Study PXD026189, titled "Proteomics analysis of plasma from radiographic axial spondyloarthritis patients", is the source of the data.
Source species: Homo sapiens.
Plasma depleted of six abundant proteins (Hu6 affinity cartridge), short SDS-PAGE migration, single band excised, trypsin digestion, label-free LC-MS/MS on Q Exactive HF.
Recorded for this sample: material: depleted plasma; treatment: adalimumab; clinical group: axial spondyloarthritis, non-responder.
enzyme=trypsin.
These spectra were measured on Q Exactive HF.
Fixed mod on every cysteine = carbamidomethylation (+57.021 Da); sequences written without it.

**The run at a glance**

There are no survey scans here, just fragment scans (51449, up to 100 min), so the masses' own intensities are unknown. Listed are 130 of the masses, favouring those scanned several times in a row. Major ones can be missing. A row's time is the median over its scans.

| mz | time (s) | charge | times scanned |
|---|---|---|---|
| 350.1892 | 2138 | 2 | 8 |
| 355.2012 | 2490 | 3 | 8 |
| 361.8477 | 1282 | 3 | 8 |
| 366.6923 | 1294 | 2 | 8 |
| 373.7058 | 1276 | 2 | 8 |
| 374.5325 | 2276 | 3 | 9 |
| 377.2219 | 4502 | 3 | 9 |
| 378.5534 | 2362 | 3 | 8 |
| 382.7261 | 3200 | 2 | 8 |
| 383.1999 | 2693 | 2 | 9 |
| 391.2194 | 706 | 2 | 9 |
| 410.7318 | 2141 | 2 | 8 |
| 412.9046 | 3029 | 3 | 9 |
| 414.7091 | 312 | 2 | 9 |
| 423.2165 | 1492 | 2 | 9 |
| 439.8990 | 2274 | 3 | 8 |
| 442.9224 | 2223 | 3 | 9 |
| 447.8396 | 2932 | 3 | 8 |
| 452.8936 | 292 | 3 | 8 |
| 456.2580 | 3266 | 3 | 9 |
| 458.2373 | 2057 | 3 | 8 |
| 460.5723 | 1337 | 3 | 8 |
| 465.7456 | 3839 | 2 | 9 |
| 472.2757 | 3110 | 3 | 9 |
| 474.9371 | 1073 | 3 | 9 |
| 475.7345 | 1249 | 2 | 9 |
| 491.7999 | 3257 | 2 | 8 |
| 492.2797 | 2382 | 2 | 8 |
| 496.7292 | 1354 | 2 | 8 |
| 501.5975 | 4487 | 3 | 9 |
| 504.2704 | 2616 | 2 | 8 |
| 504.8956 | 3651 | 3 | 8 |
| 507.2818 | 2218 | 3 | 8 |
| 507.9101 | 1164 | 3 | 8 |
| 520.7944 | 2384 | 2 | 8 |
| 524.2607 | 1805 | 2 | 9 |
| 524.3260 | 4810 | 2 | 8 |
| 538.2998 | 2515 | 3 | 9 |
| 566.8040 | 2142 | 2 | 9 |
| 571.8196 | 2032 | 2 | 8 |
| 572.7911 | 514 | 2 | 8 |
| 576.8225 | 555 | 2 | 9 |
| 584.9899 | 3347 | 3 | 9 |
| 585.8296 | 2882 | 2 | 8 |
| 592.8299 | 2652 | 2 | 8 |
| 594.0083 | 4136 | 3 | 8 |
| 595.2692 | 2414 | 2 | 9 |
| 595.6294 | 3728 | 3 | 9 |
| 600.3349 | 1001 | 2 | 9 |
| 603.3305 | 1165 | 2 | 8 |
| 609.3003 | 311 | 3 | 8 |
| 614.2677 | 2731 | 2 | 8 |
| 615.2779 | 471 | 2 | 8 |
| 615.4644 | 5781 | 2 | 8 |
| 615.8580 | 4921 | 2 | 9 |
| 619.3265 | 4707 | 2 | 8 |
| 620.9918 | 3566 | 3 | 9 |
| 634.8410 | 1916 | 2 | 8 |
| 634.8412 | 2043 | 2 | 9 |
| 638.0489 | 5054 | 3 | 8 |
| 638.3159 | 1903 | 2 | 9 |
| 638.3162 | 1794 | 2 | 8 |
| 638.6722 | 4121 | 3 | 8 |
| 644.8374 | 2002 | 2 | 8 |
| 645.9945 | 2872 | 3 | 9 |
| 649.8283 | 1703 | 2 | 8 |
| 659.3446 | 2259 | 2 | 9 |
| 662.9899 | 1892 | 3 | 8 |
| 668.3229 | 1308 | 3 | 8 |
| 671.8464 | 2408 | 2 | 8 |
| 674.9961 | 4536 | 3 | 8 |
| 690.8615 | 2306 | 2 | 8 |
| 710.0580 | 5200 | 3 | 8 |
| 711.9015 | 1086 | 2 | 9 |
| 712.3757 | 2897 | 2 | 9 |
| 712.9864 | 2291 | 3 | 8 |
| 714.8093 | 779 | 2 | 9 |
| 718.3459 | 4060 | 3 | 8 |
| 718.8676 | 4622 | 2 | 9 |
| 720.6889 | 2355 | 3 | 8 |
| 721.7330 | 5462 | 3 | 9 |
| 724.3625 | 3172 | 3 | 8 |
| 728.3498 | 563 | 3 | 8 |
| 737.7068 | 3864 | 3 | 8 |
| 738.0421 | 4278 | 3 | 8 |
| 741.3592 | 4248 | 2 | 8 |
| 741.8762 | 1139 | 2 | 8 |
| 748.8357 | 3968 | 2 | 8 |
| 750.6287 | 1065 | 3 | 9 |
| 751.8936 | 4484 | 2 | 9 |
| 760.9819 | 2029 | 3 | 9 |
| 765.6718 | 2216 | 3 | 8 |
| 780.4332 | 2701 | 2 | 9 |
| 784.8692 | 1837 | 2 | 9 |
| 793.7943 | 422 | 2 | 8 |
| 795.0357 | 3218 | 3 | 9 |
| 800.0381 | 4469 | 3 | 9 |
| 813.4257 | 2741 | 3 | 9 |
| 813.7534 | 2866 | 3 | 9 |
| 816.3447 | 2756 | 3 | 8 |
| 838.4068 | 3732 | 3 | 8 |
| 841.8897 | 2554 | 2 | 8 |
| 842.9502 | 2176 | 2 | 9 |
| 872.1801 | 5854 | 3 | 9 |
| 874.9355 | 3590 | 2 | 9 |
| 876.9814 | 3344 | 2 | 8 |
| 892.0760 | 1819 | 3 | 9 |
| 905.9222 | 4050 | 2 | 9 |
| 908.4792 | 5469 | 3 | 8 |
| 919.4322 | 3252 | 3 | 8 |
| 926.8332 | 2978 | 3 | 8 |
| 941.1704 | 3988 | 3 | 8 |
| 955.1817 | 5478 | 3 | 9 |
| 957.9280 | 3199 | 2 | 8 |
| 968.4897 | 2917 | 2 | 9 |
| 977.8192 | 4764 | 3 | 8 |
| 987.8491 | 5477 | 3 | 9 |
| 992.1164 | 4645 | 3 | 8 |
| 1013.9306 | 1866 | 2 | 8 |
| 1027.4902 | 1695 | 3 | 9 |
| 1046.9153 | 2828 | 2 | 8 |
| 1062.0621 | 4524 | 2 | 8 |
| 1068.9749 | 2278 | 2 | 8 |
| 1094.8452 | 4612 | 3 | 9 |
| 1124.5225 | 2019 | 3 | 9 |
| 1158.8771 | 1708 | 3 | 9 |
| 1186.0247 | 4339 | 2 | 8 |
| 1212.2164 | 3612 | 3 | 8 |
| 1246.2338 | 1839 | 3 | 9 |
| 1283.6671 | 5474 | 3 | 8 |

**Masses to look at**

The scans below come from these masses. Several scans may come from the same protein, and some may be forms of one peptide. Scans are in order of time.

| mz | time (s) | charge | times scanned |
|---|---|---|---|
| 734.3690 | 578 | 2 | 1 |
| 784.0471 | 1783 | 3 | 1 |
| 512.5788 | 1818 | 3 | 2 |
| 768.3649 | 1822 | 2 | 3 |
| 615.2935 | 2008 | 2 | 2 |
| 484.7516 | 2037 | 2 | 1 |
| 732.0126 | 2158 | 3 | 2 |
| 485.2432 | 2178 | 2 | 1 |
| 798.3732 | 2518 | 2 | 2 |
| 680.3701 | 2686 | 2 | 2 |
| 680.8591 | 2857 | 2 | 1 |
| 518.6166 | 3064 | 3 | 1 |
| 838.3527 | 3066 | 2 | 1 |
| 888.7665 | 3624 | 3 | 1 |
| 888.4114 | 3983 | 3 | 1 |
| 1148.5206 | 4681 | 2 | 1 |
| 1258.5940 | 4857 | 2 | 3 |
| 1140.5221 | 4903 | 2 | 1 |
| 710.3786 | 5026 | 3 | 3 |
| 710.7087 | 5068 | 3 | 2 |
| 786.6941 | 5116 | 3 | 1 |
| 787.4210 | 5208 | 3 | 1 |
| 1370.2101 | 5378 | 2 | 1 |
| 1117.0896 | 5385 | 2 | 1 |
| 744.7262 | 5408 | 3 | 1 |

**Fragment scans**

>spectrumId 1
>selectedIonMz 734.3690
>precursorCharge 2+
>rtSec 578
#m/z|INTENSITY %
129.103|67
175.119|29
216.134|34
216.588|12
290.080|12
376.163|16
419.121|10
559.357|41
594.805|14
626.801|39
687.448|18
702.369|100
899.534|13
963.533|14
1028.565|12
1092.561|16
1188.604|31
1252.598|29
Interpreted peaks: y1 175.119, b2 216.134, internal-CE 290.080, b3 376.163, internal-CEE 419.121, y5 559.357, y10-CH4SO++ 594.805, y10++ 626.801, y6 687.448, prec-CH4SO++ 702.369, y8 963.533, y9-CH4SO 1028.565, y9 1092.561, y10-CH4SO 1188.604, y10 1252.598
Candidates, best first:
1) SKCEEM[Oxidation]KATVIR (high, 99%)

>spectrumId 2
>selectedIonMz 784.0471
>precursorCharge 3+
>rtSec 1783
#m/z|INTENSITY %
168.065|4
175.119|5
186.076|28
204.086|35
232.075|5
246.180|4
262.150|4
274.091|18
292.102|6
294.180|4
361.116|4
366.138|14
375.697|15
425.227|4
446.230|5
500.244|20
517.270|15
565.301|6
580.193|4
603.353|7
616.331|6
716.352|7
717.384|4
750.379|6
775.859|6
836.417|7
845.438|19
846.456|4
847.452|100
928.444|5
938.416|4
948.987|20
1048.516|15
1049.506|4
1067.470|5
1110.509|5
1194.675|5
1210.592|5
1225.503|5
Interpreted peaks: HexNAc-2H2O 168.065, y1 175.119, HexNAc-H2O 186.076, HexNAc 204.086, y2 262.150, NeuAc-H2O 274.091, NeuAc 292.102, HexHexNAc 366.138, b6++ 375.697, b7++ 425.227, y4 446.230, b4 500.244, y5 517.270, Y0+++ 565.301, y6 616.331, y7 717.384, b6 750.379, y9 845.438, Y0++ 847.452, Y1++ 948.987, y12 1194.675
Candidates, best first:
1) RVEDLHVGATVAPSSR and O-linked sugar of composition HexNAc1Hex1NeuAc1 (+656.228 Da), position not fixed by the fragments (fairly high, 90%)

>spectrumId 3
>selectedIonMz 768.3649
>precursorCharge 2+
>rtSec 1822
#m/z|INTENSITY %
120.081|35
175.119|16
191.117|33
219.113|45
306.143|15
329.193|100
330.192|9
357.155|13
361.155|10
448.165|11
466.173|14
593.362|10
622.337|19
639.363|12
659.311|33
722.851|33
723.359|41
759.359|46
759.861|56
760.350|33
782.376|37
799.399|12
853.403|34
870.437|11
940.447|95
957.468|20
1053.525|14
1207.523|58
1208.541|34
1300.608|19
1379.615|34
Interpreted peaks: immonium F 120.081, y1 175.119, a2 191.117, b2 219.113, b3 306.143, y3 329.193, internal-SCI 361.155, b4-H2O 448.165, b4 466.173, y6-NH3 622.337, y6 639.363, y12++ 659.311, prec-H2O++ 759.359, prec-H2O++ iso1 759.861, y7-NH3 782.376, y7 799.399, y8-NH3 853.403, y8 870.437, y9-NH3 940.447, y9 957.468, y10-NH3 1053.525, b11 1207.523
Candidates, best first:
1) AFSCISACGPRPGR (high, 99%)

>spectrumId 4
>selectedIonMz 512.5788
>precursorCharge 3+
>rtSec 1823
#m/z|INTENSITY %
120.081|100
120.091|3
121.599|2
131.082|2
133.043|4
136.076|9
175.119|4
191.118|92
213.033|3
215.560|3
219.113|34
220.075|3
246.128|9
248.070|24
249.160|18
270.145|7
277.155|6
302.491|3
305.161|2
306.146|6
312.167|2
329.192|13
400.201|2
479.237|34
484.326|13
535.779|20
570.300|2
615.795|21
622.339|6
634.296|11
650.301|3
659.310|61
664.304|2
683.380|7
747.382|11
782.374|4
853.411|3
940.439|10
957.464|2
The same neutral mass as scan 3, in a different charge state and at about the same time. Recurring here: scan 3's b2, b3, y1, y3, y9 and y12++.
Interpreted peaks: immonium F 120.081, immonium C(cam) 133.043, y1 175.119, a2 191.118, b2 219.113, internal-SC-CO 220.075, internal-SC 248.070, b3 306.146, y3-NH3 312.167, y3 329.192, y7++ 400.201, y9++ 479.237, y10++ 535.779, y11++ 615.795, y6-NH3 622.339, y12-H2O++ 650.301, y12++ 659.310, y7-NH3 782.374, y8-NH3 853.411, y9-NH3 940.439, y9 957.464
Candidates, best first:
1) AFSCISACGPRPGR (high, 99%)

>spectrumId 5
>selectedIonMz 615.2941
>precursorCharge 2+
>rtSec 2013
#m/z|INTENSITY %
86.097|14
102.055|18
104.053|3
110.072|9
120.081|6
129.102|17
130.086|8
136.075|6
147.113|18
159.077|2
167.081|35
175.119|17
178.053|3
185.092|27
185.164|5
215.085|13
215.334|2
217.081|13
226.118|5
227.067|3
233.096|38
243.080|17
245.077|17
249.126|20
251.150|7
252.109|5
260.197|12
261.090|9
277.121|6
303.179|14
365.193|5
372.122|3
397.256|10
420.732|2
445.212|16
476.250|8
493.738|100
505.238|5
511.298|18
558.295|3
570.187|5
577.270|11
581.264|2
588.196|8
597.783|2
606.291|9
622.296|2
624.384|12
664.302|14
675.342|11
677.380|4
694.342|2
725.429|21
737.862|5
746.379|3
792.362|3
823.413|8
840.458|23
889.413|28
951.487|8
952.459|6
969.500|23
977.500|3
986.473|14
Interpreted peaks: immonium L/I 86.097, a1 102.055, immonium M 104.053, immonium H 110.072, y1-H2O 129.102, y1-NH3 130.086, y1 147.113, a2 233.096, b2-H2O 243.080, y2 260.197, b2 261.090, internal-LNH 365.193, b3-H2O 372.122, y3 397.256, y7++ 420.732, y8-H2O++ 476.250, y4 511.298, b5-H2O 588.196, prec-H2O++ 606.291, y5 624.384, y6 725.429, y7 840.458, y8-H2O 951.487, y8 969.500
Candidates, best first:
1) EMEDTLNHLK (high, 99%)

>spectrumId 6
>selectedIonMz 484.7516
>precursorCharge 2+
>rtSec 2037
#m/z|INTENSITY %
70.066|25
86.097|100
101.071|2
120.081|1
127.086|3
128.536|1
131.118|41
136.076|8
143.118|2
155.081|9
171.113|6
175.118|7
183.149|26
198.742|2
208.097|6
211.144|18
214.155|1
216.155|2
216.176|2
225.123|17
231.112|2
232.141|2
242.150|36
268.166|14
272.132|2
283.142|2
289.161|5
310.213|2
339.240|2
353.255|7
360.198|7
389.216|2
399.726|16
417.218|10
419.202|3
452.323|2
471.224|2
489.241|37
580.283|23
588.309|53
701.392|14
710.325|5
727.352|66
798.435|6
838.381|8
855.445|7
Interpreted peaks: immonium L/I 86.097, immonium Q 101.071, immonium F 120.081, immonium Y 136.076, y1 175.118, a2 214.155, b2-NH3 225.123, b2 242.150, y2-NH3 272.132, y2 289.161, b3 389.216, y3 417.218, y4 580.283, y5-NH3 710.325, y5 727.352, y6-NH3 838.381
Candidates, best first:
1) LQFYQNR (high, 99%)

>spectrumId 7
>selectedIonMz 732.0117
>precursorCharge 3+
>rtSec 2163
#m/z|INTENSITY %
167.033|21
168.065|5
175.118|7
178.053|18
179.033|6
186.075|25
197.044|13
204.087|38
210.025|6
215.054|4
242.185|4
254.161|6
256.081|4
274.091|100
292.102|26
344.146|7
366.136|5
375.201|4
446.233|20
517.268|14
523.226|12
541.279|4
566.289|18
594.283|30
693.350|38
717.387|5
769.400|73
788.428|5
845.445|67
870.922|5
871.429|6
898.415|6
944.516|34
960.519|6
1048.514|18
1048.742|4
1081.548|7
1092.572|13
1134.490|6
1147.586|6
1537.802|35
Interpreted peaks: HexNAc-2H2O 168.065, y1 175.118, HexNAc-H2O 186.075, HexNAc 204.087, NeuAc-H2O 274.091, NeuAc 292.102, b3 344.146, HexHexNAc 366.136, y4 446.233, y5 517.268, a5 566.289, b5 594.283, b6 693.350, y7 717.387, Y0++ 769.400, y8 788.428, y9 845.445, y10 944.516, b11 1092.572, Y0 1537.802
Candidates, best first:
1) VEDLHVGATVAPSSR with O-linked sugar of composition HexNAc1Hex1NeuAc1 (+656.228 Da); the site is not settled (fairly high, 90%)

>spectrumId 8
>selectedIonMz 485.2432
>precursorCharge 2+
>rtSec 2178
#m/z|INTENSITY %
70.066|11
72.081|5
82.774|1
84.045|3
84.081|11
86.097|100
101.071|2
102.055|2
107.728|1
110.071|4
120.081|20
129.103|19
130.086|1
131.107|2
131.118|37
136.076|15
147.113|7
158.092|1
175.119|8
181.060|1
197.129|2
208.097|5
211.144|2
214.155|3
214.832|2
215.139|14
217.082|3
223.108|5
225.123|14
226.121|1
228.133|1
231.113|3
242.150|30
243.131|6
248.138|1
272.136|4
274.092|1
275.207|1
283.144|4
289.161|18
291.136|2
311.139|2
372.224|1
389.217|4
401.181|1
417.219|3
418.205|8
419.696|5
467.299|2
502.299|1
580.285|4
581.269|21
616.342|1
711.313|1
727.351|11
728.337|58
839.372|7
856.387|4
Compared with scan 6, the neutral mass is about 0.98 Da heavier. Shared peaks include scan 6's b2, b3, y1 and y2. Moved by the same mass: scan 6's y3 to 418.205, y4 to 581.269, y5 to 728.337.
Interpreted peaks: immonium Q-NH3 84.045, immonium L/I 86.097, immonium Q 101.071, immonium F 120.081, immonium Y 136.076, y1-NH3 158.092, y1 175.119, a2 214.155, b2-NH3 225.123, b2 242.150, y2-NH3 272.136, internal-FY-CO 283.144, y2 289.161, y4++ 291.136, internal-FY 311.139, b3 389.217, y3-NH3 401.181, y3 418.205, y4 581.269, y5-NH3 711.313, y5 728.337, y6-NH3 839.372, y6 856.387
Candidates, best first:
1) LQFYQ[Deamidated]NR (high, 99%)

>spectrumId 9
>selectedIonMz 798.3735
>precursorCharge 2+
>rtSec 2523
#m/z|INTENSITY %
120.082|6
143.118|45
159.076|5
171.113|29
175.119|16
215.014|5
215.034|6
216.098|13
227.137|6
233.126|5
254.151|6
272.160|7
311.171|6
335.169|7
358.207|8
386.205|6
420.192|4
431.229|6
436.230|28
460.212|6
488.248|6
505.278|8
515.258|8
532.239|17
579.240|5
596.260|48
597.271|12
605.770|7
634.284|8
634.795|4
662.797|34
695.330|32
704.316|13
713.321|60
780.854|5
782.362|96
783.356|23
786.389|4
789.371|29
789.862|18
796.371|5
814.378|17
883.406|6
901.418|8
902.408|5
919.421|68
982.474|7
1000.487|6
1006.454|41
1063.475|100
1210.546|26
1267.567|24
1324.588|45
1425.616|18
Interpreted peaks: immonium F 120.082, a2 143.118, internal-TG 159.076, b2 171.113, y1 175.119, internal-TGG 216.098, b3-H2O 254.151, b3 272.160, b4-H2O 311.171, a5 358.207, b5 386.205, y4 436.230, y8++ 460.212, b6-H2O 515.258, y10++ 532.239, y5-NH3 579.240, y5 596.260, y11++ 605.770, y12++ 634.284, y13++ 662.797, y6 695.330, y14-H2O++ 704.316, y14++ 713.321, y7 782.362, a9 786.389, prec-H2O++ 789.371, prec-NH3++ 789.862, b9-H2O 796.371, b9 814.378, b10-H2O 883.406, b10 901.418, y8 919.421, b11-H2O 982.474, b11 1000.487, y9 1006.454, y10 1063.475, y11 1210.546, y12 1267.567, y13 1324.588
Candidates, best first:
1) GLTGGFGSHSVCGGFR (high, 99%)

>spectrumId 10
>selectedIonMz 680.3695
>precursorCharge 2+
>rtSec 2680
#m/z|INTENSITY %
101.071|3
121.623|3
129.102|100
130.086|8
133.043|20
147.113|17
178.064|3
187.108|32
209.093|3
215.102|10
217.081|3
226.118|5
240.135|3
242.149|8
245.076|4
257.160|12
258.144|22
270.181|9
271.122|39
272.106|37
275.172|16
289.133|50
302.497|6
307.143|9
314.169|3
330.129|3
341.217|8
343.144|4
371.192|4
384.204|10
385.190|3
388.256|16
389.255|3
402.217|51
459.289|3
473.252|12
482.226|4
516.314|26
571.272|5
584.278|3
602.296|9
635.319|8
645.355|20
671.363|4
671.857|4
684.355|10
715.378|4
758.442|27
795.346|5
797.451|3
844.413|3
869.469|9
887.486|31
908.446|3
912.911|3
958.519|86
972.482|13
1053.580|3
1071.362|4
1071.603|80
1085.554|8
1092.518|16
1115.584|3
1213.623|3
Interpreted peaks: immonium Q 101.071, y1-H2O 129.102, y1-NH3 130.086, a1 133.043, y1 147.113, internal-LQ 242.149, y2-H2O 257.160, y2-NH3 258.144, b2-H2O 271.122, b2-NH3 272.106, y2 275.172, b2 289.133, internal-LAE 314.169, internal-LEGA 371.192, b3-H2O 384.204, b3-NH3 385.190, y3 388.256, b3 402.217, y4 459.289, b4 473.252, y5 516.314, b5 602.296, y6 645.355, prec-H2O++ 671.363, prec-NH3++ 671.857, b6 715.378, y7 758.442, y8-H2O 869.469, y8 887.486, y9 958.519, b9 972.482, y10 1071.603, b10 1085.554, b11 1213.623
Candidates, best first:
1) CKLAELEGALQK (high, 99%)
Apparently also in the isolation window: DVDECSLKPSICGTAVCK (3+), giving b2 215.102, y2 307.143, b3 330.129, y6 635.319, y7 795.346, y10 1092.518

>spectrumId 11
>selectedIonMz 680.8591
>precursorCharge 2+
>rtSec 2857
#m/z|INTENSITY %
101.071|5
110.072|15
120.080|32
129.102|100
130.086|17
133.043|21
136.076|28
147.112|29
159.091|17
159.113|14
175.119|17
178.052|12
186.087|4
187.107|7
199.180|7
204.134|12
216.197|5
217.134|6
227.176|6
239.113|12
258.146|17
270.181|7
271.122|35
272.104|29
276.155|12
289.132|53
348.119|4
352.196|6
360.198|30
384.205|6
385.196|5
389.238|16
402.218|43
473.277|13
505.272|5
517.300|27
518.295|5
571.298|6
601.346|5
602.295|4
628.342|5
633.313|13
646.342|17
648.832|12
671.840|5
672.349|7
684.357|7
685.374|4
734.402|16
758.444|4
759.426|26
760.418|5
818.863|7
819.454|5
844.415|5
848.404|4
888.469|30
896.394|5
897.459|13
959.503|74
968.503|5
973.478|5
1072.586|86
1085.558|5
Compared with scan 10, the neutral mass is about 0.98 Da heavier. Recurring here: scan 10's b2, b3, b5, b10 and y1. Moved by the same mass: scan 10's y2 to 276.155, y3 to 389.238, y5 to 517.300, y6 to 646.342, y7 to 759.426.
Interpreted peaks: y1-H2O 129.102, y1-NH3 130.086, a1 133.043, y1 147.112, y2-H2O 258.146, b2-H2O 271.122, b2-NH3 272.104, y2 276.155, b2 289.132, b3-H2O 384.205, b3-NH3 385.196, y3 389.238, b3 402.218, y5 517.300, b5 602.295, y6-H2O 628.342, y6 646.342, prec-NH3++ 672.349, y7 759.426, b7 844.415, y8 888.469, y9 959.503, y10 1072.586, b10 1085.558
Candidates, best first:
1) CKLAELEGALQ[Deamidated]K (high, 99%)

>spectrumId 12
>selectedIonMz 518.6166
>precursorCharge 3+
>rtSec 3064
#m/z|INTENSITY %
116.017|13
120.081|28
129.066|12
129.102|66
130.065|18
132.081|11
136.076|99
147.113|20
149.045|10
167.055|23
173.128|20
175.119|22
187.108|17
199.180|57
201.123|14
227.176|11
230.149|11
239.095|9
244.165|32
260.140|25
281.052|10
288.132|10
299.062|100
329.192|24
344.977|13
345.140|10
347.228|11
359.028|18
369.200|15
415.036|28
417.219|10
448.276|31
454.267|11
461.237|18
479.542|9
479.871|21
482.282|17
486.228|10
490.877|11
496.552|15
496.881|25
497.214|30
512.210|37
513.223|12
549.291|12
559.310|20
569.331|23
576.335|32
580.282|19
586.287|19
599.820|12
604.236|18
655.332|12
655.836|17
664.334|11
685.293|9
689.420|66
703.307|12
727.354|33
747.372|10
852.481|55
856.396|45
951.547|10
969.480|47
Relative to scan 6, this peptide measures about 585.34 Da heavier. The peaks in common include scan 6's y1, y3, y4 and y5.
Interpreted peaks: immonium F 120.081, immonium Y 136.076, y1 175.119, a2 199.180, b2 227.176, y3 417.219, y8++ 549.291, y4 580.282, y9++ 599.820, y10-H2O++ 655.332, y10-H2O++ iso1 655.836, y10++ 664.334, y5 727.354, y6 856.396, y7 969.480
Candidates, best first:
1) LLETKLQ[Deamidated]FYQNR (high, 99%)

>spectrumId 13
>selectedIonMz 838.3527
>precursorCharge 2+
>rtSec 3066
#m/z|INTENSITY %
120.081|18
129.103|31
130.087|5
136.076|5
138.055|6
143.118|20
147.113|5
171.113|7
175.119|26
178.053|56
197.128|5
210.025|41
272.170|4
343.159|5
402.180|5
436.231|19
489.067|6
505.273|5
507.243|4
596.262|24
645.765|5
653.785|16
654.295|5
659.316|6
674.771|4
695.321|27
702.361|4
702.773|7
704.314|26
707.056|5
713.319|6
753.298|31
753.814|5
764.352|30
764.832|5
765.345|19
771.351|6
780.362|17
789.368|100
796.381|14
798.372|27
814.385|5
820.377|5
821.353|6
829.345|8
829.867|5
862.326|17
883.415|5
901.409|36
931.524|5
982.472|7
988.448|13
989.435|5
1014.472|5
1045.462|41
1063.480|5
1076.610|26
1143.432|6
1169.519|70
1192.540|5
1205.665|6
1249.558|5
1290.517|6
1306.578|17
Relative to scan 9, this peptide measures about 79.96 Da heavier. Recurring here: that scan's b2, b9, y1, y4, y5 and y6. Shifted by that mass, divided by the ion's charge: that scan's y7 to 862.326, y10 to 1143.432, y11 to 1290.517, y11++ to 645.765, y13++ to 702.773.
Interpreted peaks: immonium F 120.081, a2 143.118, b2 171.113, y1 175.119, y4 436.231, y5 596.262, y11++ 645.765, y13-H3PO4++ 653.785, b8-H2O 659.316, y6 695.321, y13++ 702.773, y14-H3PO4++ 704.314, y14++ 753.298, y7-H3PO4 764.352, prec-H3PO4++ 789.368, b9-H2O 796.381, b9 814.385, prec-H2O++ 829.345, y7 862.326, b10-H3PO4 883.415, y8-H3PO4 901.409, b11-H3PO4 982.472, y9-H3PO4 988.448, y10-H3PO4 1045.462, y10 1143.432, y11-H3PO4 1192.540, y12-H3PO4 1249.558, y11 1290.517, y13-H3PO4 1306.578
Candidates, best first:
1) GLTGGFGSHS[Phospho]VCGGFR (high, 99%)

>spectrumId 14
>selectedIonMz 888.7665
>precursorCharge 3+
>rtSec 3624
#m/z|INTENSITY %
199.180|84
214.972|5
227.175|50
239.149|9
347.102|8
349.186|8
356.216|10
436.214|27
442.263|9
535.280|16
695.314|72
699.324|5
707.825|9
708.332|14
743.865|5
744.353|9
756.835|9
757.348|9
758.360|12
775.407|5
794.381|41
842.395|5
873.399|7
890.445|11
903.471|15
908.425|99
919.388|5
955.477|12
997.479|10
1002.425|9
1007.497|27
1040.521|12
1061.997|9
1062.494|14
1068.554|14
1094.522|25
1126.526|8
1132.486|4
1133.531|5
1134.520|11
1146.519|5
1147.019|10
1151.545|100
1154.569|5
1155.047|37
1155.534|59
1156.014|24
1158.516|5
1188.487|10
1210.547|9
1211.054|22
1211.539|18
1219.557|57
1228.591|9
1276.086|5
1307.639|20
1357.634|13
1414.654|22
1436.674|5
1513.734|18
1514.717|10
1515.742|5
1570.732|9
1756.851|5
Interpreted peaks: a2 199.180, b2 227.175, internal-CEG 347.102, y3 349.186, b3 356.216, y4 436.214, y5 535.280, y6 695.314, b12-NH3++ 699.324, b12++ 707.825, b12++ iso1 708.332, y7 794.381, y8 908.425, b8 955.477, y18++ 997.479, y9 1007.497, y19++ 1061.997, y19++ iso1 1062.494, b9 1068.554, y10 1094.522, y20++ 1126.526, y11-H2O 1133.531, y11-NH3 1134.520, y21-NH3++ 1146.519, y21-NH3++ iso1 1147.019, y11 1151.545, y21++ 1155.047, y22-H2O++ 1210.547, y22-NH3++ 1211.054, y22++ 1219.557, b10 1228.591, y23++ 1276.086, y13 1307.639, b11 1357.634, b12 1414.654, y14 1436.674, b13 1513.734, b14 1570.732, b16 1756.851
Candidates, best first:
1) LLEGEEQRLCEGVGSVNVCVSSSR (high, 99%)

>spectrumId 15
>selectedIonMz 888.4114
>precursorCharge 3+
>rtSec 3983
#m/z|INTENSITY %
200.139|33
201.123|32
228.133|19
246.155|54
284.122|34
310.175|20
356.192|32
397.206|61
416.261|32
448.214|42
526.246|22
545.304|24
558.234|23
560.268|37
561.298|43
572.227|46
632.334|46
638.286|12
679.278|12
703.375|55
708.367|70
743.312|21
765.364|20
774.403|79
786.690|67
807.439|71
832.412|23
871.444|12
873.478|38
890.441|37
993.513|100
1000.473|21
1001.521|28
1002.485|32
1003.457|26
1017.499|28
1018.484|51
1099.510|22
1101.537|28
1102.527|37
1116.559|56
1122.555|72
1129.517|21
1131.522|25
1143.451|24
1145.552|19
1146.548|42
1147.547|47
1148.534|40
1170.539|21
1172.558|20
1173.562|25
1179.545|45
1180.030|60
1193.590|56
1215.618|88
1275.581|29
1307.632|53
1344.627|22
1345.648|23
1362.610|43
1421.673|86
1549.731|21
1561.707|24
Interpreted peaks: y2 246.155, y4 448.214, y5 561.298, y6 632.334, y12++ 638.286, y7 703.375, y8 832.412, y10-NH3 1000.473, b9 1003.457, y10 1017.499, b21-H2O++ 1099.510, b10 1102.527, y11-NH3 1129.517, y11 1146.548, y11 iso1 1147.547, b11 1173.562, y12 1275.581, y13 1362.610, y15 1561.707
Candidates, best first:
1) CQ[Deamidated]NSKLEAAVAQSEQ[Deamidated]QGEAALSDAR (very low, 30%)
2) CQN[Deamidated]SKLEAAVAQSEQ[Deamidated]QGEAALSDAR (very low, 25%)
3) CQ[Deamidated]NSKLEAAVAQSEQQ[Deamidated]GEAALSDAR (very low, 20%)
4) CQN[Deamidated]SKLEAAVAQSEQQ[Deamidated]GEAALSDAR (very low, 20%)

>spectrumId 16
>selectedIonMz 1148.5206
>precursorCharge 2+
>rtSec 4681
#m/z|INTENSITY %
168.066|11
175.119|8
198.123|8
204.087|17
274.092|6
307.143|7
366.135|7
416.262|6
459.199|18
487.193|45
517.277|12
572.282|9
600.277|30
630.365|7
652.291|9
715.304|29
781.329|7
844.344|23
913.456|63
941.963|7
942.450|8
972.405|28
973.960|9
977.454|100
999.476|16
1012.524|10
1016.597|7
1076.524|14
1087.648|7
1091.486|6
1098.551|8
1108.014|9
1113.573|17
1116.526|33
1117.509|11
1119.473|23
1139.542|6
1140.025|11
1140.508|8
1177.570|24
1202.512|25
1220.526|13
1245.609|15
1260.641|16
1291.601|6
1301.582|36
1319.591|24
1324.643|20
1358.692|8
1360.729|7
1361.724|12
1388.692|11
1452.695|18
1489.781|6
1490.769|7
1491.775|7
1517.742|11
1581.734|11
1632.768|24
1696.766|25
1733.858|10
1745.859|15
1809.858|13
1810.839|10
Interpreted peaks: y1 175.119, a4 459.199, b4 487.193, a5 572.282, b5 600.277, y5 652.291, b6 715.304, y6 781.329, b7 844.344, y8-CH4SO 913.456, y16-CH4SO++ 941.963, b8 972.405, y16++ 973.960, y8 977.454, y9-CH4SO 1012.524, y9 1076.524, a9 1091.486, y10-CH4SO 1113.573, prec-CH4SO++ 1116.526, b9 1119.473, y10 1177.570, b10-H2O 1202.512, b10 1220.526, y11-CH4SO 1260.641, a11 1291.601, b11-H2O 1301.582, b11 1319.591, y11 1324.643, y12-CH4SO 1388.692, y12 1452.695, y13-CH4SO 1517.742, y13 1581.734, y14-CH4SO 1632.768, y14 1696.766, y15-CH4SO 1745.859, y15 1809.858
Candidates, best first:
1) DSFHLDEQFTVPVEMM[Oxidation]QAR (low, 55%)
2) DSFHLDEQFTVPVEM[Oxidation]MQAR (low, 40%)

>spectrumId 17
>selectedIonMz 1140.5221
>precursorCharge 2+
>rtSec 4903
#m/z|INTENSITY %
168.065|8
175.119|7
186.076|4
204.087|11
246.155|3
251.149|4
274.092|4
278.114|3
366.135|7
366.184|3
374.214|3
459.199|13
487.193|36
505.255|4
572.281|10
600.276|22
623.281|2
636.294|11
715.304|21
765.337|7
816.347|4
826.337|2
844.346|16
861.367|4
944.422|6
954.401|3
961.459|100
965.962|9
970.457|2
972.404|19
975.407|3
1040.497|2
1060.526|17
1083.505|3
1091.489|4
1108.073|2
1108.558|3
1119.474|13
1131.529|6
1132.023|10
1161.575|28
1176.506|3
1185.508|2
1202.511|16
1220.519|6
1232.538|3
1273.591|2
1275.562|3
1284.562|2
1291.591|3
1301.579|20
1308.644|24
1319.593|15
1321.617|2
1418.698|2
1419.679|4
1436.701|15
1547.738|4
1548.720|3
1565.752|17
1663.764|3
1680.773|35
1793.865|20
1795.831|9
Interpreted peaks: y1 175.119, y2 246.155, internal-HL 251.149, y3 374.214, a4 459.199, b4 487.193, y4 505.255, y10-H2O++ 572.281, b5 600.276, y5 636.294, b6 715.304, y6 765.337, a7 816.347, b7-H2O 826.337, b7 844.346, b8-H2O 954.401, y8 961.459, y16++ 965.962, b8 972.404, y9 1060.526, b9 1119.474, y10 1161.575, b10-H2O 1202.511, b10 1220.519, a11 1291.591, b11-H2O 1301.579, y11 1308.644, b11 1319.593, y12-H2O 1418.698, y12-NH3 1419.679, y12 1436.701, y13-H2O 1547.738, y13-NH3 1548.720, y13 1565.752, y14 1680.773, y15 1793.865
Candidates, best first:
1) DSFHLDEQFTVPVEMMQAR (high, 99%)

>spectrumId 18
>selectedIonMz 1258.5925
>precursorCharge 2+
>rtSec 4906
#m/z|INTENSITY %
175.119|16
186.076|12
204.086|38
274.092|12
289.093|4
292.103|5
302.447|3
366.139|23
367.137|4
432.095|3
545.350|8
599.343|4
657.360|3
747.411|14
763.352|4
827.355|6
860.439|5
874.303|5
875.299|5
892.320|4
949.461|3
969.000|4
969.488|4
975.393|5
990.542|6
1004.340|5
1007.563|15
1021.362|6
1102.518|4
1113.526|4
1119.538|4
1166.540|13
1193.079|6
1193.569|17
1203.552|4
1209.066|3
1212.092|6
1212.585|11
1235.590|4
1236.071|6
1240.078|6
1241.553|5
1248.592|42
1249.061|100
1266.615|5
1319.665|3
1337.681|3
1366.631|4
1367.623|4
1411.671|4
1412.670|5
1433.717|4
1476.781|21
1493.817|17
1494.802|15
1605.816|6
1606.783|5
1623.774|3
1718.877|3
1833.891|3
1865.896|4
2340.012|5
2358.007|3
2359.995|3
Interpreted peaks: y1 175.119, b2 289.093, b3-NH3 432.095, y4 545.350, y5-NH3 657.360, y12++ 747.411, b7-H2O 874.303, b7-NH3 875.299, b7 892.320, y16++ 969.000, y8-NH3 990.542, b8-NH3 1004.340, y8 1007.563, b8 1021.362, y18++ 1113.526, y19++ 1193.569, prec-H2O++ 1248.592, prec-NH3++ 1249.061, y12-NH3 1476.781, y12 1493.817, y13-NH3 1605.816, y14-NH3 1718.877
Candidates, best first:
1) QCCESNLEPLFEGYIETLRR as its M+2 isotope (low, 50%)
2) ECCQSNLEPLFEGYIETLRR as its M+2 isotope (low, 40%)

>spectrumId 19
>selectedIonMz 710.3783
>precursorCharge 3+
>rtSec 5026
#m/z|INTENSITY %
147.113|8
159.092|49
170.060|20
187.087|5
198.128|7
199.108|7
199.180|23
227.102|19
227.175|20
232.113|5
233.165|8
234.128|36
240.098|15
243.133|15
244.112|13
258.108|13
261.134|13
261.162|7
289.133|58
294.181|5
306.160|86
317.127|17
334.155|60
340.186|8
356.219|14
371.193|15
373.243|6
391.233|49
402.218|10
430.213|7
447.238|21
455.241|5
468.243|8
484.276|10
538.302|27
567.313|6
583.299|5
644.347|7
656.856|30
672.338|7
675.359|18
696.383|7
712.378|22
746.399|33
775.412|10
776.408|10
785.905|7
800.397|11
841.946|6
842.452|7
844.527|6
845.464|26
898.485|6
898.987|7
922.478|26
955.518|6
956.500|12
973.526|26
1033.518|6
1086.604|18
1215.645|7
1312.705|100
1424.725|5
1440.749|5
Interpreted peaks: y1 147.113, immonium W 159.092, internal-PE-CO 199.108, internal-LL-CO 199.180, internal-PE 227.102, internal-LL 227.175, internal-FL-CO 233.165, internal-EQ-H2O 240.098, internal-LE 243.133, internal-EQ 258.108, internal-FL 261.162, y2 294.181, a2 306.160, b2 334.155, internal-PEI 340.186, internal-LLE 356.219, internal-LEQ 371.193, y3 391.233, b3 447.238, internal-VAHF 455.241, internal-LEQP 468.243, internal-LLEQ 484.276, y4 538.302, internal-PEIQV 567.313, y11++ 656.856, y5 675.359, y12-NH3++ 712.378, y6 746.399, y13-H2O++ 776.408, b6-NH3 800.397, y14++ 841.946, y14++ iso1 842.452, y7 845.464, y15++ 898.485, y15++ iso1 898.987, y8-NH3 956.500, y8 973.526, y9 1086.604, y10 1215.645, y11 1312.705, y12 1440.749
Candidates, best first:
1) WFLLEQPEIQVAHFPFK (high, 99%)

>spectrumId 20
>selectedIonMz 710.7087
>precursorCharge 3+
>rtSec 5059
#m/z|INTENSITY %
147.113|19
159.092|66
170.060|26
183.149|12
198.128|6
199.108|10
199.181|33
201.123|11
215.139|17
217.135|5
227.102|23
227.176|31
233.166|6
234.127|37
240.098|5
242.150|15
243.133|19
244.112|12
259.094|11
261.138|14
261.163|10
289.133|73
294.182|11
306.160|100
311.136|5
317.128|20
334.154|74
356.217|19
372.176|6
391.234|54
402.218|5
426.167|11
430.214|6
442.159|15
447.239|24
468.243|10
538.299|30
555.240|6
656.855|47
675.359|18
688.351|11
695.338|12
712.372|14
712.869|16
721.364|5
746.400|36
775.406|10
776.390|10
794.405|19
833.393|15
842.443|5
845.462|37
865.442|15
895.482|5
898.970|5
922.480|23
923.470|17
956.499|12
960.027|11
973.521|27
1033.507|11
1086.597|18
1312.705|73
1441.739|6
Against scan 19, the neutral mass is about 0.99 Da heavier. The peaks in common include that scan's y4, y5, y6, y7, y8, y9, y11 and y11++. Shifted by that mass, divided by the ion's charge: that scan's y12 to 1441.739, y14++ to 842.443, y15++ to 898.970.
Interpreted peaks: y1 147.113, immonium W 159.092, internal-Q[Deamidated]P-CO 199.108, internal-LL-CO 199.181, internal-LE-CO 215.139, internal-Q[Deamidated]P 227.102, internal-LL 227.176, internal-IQ 242.150, internal-LE 243.133, internal-EQ[Deamidated] 259.094, y4-NH3++ 261.138, y2 294.182, a2 306.160, b2 334.154, internal-LLE 356.217, internal-LEQ[Deamidated] 372.176, y3 391.234, b3 447.239, internal-PEIQ 468.243, y4 538.299, y11++ 656.855, y5 675.359, y12-H2O++ 712.372, y12-NH3++ 712.869, y12++ 721.364, y6 746.400, y14++ 842.443, y7 845.462, y15++ 898.970, y8-NH3 956.499, y8 973.521, y9 1086.597, y11 1312.705, y12 1441.739
Candidates, best first:
1) WFLLEQ[Deamidated]PEIQVAHFPFK (high, 98%)

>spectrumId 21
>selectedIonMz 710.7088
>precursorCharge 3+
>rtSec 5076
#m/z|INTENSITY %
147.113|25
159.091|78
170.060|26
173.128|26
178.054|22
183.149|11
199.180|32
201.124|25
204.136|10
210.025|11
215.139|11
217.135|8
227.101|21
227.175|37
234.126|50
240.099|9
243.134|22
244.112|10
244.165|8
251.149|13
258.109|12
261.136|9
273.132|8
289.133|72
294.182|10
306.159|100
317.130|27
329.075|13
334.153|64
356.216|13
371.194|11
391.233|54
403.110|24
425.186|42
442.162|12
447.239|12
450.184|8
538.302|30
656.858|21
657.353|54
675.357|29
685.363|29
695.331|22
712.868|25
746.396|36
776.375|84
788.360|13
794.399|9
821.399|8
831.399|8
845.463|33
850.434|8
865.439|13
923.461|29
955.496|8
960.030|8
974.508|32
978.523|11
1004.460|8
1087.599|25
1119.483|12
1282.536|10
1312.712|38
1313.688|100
The same precursor as scan 20 and at about the same time. A modification may sit on another residue here, which would move the fragments between the two sites. Shared peaks include scan 20's b3, y1, y2, y3, y4, y5, y6 and y7.
Interpreted peaks: y1 147.113, immonium W 159.091, internal-LL-CO 199.180, internal-LE-CO 215.139, internal-PE 227.101, internal-LL 227.175, internal-EQ-H2O 240.099, internal-LE 243.134, internal-EQ 258.109, y2 294.182, a2 306.159, b2 334.153, internal-LLE 356.216, internal-LEQ 371.194, y3 391.233, b3 447.239, y4 538.302, y11++ 657.353, y5 675.357, y12-NH3++ 712.868, y6 746.396, y7 845.463, y8 974.508, y9 1087.599, y11 1313.688
Candidates, best first:
1) WFLLEQPEIQ[Deamidated]VAHFPFK (high, 99%)

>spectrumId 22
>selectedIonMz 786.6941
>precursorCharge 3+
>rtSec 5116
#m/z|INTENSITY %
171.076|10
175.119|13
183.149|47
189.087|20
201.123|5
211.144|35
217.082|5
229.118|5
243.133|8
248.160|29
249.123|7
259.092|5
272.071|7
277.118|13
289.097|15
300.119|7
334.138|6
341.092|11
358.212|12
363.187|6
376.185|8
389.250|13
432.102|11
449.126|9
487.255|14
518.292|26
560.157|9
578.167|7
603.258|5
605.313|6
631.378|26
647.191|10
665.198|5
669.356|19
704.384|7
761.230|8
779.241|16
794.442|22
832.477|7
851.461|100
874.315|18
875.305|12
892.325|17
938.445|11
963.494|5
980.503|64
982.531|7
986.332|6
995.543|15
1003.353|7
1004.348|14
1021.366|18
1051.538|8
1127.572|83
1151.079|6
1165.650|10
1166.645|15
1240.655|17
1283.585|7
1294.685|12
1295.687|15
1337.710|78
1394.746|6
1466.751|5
Interpreted peaks: no assignments
Candidates, best first: none found

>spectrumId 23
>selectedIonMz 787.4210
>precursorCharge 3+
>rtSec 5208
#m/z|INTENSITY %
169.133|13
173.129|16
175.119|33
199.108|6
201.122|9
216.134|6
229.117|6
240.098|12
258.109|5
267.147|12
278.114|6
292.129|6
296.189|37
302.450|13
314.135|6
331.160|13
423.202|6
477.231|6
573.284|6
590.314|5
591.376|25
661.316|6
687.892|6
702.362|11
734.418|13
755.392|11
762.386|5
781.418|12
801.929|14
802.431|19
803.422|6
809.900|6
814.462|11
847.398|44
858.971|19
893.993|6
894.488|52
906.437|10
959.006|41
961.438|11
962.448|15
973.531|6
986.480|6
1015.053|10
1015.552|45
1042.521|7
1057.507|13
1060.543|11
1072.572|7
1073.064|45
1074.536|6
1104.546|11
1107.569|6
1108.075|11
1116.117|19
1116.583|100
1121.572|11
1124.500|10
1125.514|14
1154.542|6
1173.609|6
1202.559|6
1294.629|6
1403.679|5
Interpreted peaks: y1 175.119, b2-NH3 199.108, internal-DL-CO 201.122, b2 216.134, internal-DL 229.117, y4++ 296.189, b3-NH3 314.135, b3 331.160, b5 573.284, y4 591.376, y11++ 687.892, b14-H2O++ 762.386, prec-H2O+++ 781.418, y14++ 858.971, y15++ 894.488, y16++ 959.006, b9 986.480, y17++ 1015.552, b10 1057.507, y8-NH3 1060.543, y18++ 1073.064, y19-H2O++ 1107.569, y19-NH3++ 1108.075, y19++ 1116.583
Candidates, best first:
1) KSDLEANVEALIQ[Deamidated]EIDFLRR (fairly high, 90%)

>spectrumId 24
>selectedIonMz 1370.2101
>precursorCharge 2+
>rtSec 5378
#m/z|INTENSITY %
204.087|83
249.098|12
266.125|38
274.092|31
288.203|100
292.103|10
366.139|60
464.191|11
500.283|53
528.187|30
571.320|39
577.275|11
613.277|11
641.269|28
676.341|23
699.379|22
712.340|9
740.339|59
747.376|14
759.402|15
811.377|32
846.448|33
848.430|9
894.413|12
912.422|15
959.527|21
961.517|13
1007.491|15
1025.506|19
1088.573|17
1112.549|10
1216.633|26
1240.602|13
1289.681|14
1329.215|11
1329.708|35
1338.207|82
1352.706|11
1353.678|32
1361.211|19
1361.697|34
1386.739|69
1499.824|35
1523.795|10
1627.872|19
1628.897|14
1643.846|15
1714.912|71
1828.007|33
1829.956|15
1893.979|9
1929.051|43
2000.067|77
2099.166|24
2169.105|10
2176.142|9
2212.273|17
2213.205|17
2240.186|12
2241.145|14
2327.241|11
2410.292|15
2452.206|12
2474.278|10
Interpreted peaks: b2-NH3 249.098, b2 266.125, y2 288.203, b4-CH4SO 464.191, y4 500.283, b4 528.187, y5 571.320, b5-CH4SO 577.275, a5 613.277, b5 641.269, b6-CH4SO 676.341, y6 699.379, a6 712.340, b6 740.339, b7-CH4SO 747.376, b7 811.377, y7 846.448, b8-CH4SO 848.430, b8-H2O 894.413, b8 912.422, y8 959.527, b9-H2O 1007.491, b9 1025.506, y9 1088.573, b10 1112.549, y10 1216.633, b11 1240.602, b12-CH4SO 1289.681, y11 1329.708, prec-CH4SO++ 1338.207, b12 1353.678, prec-H2O++ 1361.211, prec-NH3++ 1361.697, y12 1386.739, y13 1499.824, b14 1523.795, y14 1627.872, y15 1714.912, y16 1828.007, b17 1893.979, y17 1929.051, y18 2000.067, y19 2099.166, b19 2169.105, b20-CH4SO 2176.142, y21 2327.241, y22-CH4SO 2410.292, b22 2452.206, y22 2474.278
Candidates, best first:
1) HQM[Oxidation]DLVATLSQLGLQELFQAPDLR (high, 99%)

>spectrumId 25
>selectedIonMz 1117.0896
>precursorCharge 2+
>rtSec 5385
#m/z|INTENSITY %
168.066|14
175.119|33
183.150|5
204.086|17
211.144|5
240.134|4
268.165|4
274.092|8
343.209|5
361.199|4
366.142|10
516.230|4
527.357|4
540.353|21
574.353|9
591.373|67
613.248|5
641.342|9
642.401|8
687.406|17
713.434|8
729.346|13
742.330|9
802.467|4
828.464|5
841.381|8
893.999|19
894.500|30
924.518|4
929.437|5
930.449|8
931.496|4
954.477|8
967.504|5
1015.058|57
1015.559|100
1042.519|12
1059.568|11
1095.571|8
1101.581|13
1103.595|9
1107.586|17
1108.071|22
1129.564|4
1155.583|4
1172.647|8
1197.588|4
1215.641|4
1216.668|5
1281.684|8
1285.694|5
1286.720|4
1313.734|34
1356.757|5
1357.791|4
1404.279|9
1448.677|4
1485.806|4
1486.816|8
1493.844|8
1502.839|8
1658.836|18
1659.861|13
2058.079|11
Interpreted peaks: y1 175.119, b5 516.230, y4-NH3 574.353, y4 591.373, b6-NH3 613.248, y11++ 687.406, b7 729.346, y6-NH3 802.467, y15++ 893.999, y15++ iso1 894.500, b9 929.437, y7-NH3 931.496, y17++ 1015.058, y17++ iso1 1015.559, b10 1042.519, y8-NH3 1059.568, prec-NH3++ 1107.586, b11 1155.583, y9-NH3 1172.647, y11-NH3 1356.757, y12-NH3 1485.806, y12-NH3 iso1 1486.816, y12 1502.839
Candidates, best first:
1) SDLEANVEALIQEIDFLRR as its M+2 isotope (high, 99%)

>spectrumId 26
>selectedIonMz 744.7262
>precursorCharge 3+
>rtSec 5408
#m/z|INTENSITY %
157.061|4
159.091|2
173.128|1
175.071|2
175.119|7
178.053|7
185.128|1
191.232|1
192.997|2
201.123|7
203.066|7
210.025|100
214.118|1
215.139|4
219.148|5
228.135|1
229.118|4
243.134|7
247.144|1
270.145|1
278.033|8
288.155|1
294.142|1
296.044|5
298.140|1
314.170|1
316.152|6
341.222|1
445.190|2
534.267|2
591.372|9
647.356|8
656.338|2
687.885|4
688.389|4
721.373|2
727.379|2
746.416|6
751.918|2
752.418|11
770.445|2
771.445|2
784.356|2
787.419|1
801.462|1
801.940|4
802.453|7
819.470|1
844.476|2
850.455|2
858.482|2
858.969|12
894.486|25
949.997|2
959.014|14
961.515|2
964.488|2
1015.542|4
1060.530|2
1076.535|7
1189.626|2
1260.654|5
Compared with scan 23, this peptide measures about 128.08 Da lighter. Shared peaks include scan 23's y1, y4, y11++, y14++, y15++, y16++ and y17++. Moved by the same mass: that scan's b5 to 445.190 (b4 here).
Interpreted peaks: a2 175.071, y1 175.119, b2 203.066, a3 288.155, b3-H2O 298.140, internal-LEA 314.170, b3 316.152, b4 445.190, y4 591.372, y11++ 687.885, y5-H2O 688.389, y12++ 752.418, y6-H2O 801.462, y13++ 801.940, y6-NH3 802.453, y6 819.470, y14-NH3++ 850.455, y14++ 858.969, y15++ 894.486, y16-H2O++ 949.997, y16++ 959.014, y17++ 1015.542, y8-NH3 1060.530
Candidates, best first:
1) SDLEANVEALIQ[Deamidated]EIDFLRR (fairly high, 90%)

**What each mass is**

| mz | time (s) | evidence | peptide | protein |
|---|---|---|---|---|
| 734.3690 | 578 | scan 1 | SKCEEM[Oxidation]KATVIR | KRT86 (or a close relative), a contaminant |
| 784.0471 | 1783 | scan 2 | RVEDLHVGATVAPSSR with O-linked sugar of composition HexNAc1Hex1NeuAc1 (+656.228 Da); the site is not settled | SERPINA5 |
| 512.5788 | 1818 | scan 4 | AFSCISACGPRPGR | KRT86 (or a close relative), a contaminant |
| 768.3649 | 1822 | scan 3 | AFSCISACGPRPGR | KRT86 (or a close relative), a contaminant |
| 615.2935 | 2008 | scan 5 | EMEDTLNHLK | IGFBP3 |
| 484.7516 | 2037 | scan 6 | LQFYQNR | KRT86 (or a close relative), a contaminant |
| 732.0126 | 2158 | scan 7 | VEDLHVGATVAPSSR plus O-linked sugar of composition HexNAc1Hex1NeuAc1 (+656.228 Da), site not determined | SERPINA5 |
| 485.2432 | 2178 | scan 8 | LQFYQ[Deamidated]NR | KRT86 (or a close relative), a contaminant |
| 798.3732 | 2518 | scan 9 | GLTGGFGSHSVCGGFR | KRT86 (or a close relative), a contaminant |
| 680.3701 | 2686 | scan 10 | CKLAELEGALQK | KRT86 (or a close relative), a contaminant |
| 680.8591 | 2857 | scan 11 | CKLAELEGALQ[Deamidated]K | KRT86 (or a close relative), a contaminant |
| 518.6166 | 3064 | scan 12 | LLETKLQ[Deamidated]FYQNR | KRT86 (or a close relative), a contaminant |
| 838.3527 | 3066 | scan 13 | GLTGGFGSHS[Phospho]VCGGFR | KRT86 (or a close relative), a contaminant |
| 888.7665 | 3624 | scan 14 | LLEGEEQRLCEGVGSVNVCVSSSR | KRT86 (or a close relative), a contaminant |
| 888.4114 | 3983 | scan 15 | CQ[Deamidated]NSKLEAAVAQSEQ[Deamidated]QGEAALSDAR (site uncertain) | KRT86 (or a close relative), a contaminant |
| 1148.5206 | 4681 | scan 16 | DSFHLDEQFTVPVEMM[Oxidation]QAR (site uncertain) | SERPINF2 |
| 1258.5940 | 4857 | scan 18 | QCCESNLEPLFEGYIETLRR as its M+2 isotope (only a guess) | - |
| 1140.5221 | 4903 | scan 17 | DSFHLDEQFTVPVEMMQAR | SERPINF2 |
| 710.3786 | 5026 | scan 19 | WFLLEQPEIQVAHFPFK | SERPINF2 |
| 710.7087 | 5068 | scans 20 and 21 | WFLLEQPEIQ[Deamidated]VAHFPFK | SERPINF2 |
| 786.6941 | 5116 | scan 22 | not assigned | - |
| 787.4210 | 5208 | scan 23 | KSDLEANVEALIQ[Deamidated]EIDFLRR | KRT86 (or a close relative), a contaminant |
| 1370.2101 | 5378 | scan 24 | HQM[Oxidation]DLVATLSQLGLQELFQAPDLR | SERPINF2 |
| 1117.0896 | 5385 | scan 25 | SDLEANVEALIQEIDFLRR as its M+2 isotope | KRT86 (or a close relative), a contaminant |
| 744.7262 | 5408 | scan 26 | SDLEANVEALIQ[Deamidated]EIDFLRR | KRT86 (or a close relative), a contaminant |

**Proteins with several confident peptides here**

- Scans 1, 3, 4, 6, 8, 9, 10, 11, 12, 13, 14, 15, 23, 25 and 26: 10 peptides of Keratin, type II cuticular Hb6 (KRT86, O43790), a common contaminant. These scans cover residues 11-24, 40-55, 133-144, 222-241, 299-310, 341-377 and 409-432 of its 486 residues. 9 of the peptides could also come from a close relative.
- Scans 2 and 7: 2 peptides of Plasma serine protease inhibitor (SERPINA5, P05154). These scans cover residues 30-45 of its 406 residues.
- Scans 16, 17, 19, 20, 21 and 24: 3 peptides of Alpha-2-antiplasmin (SERPINF2, P08697). These scans cover residues 253-271, 277-293 and 343-366 of its 491 residues.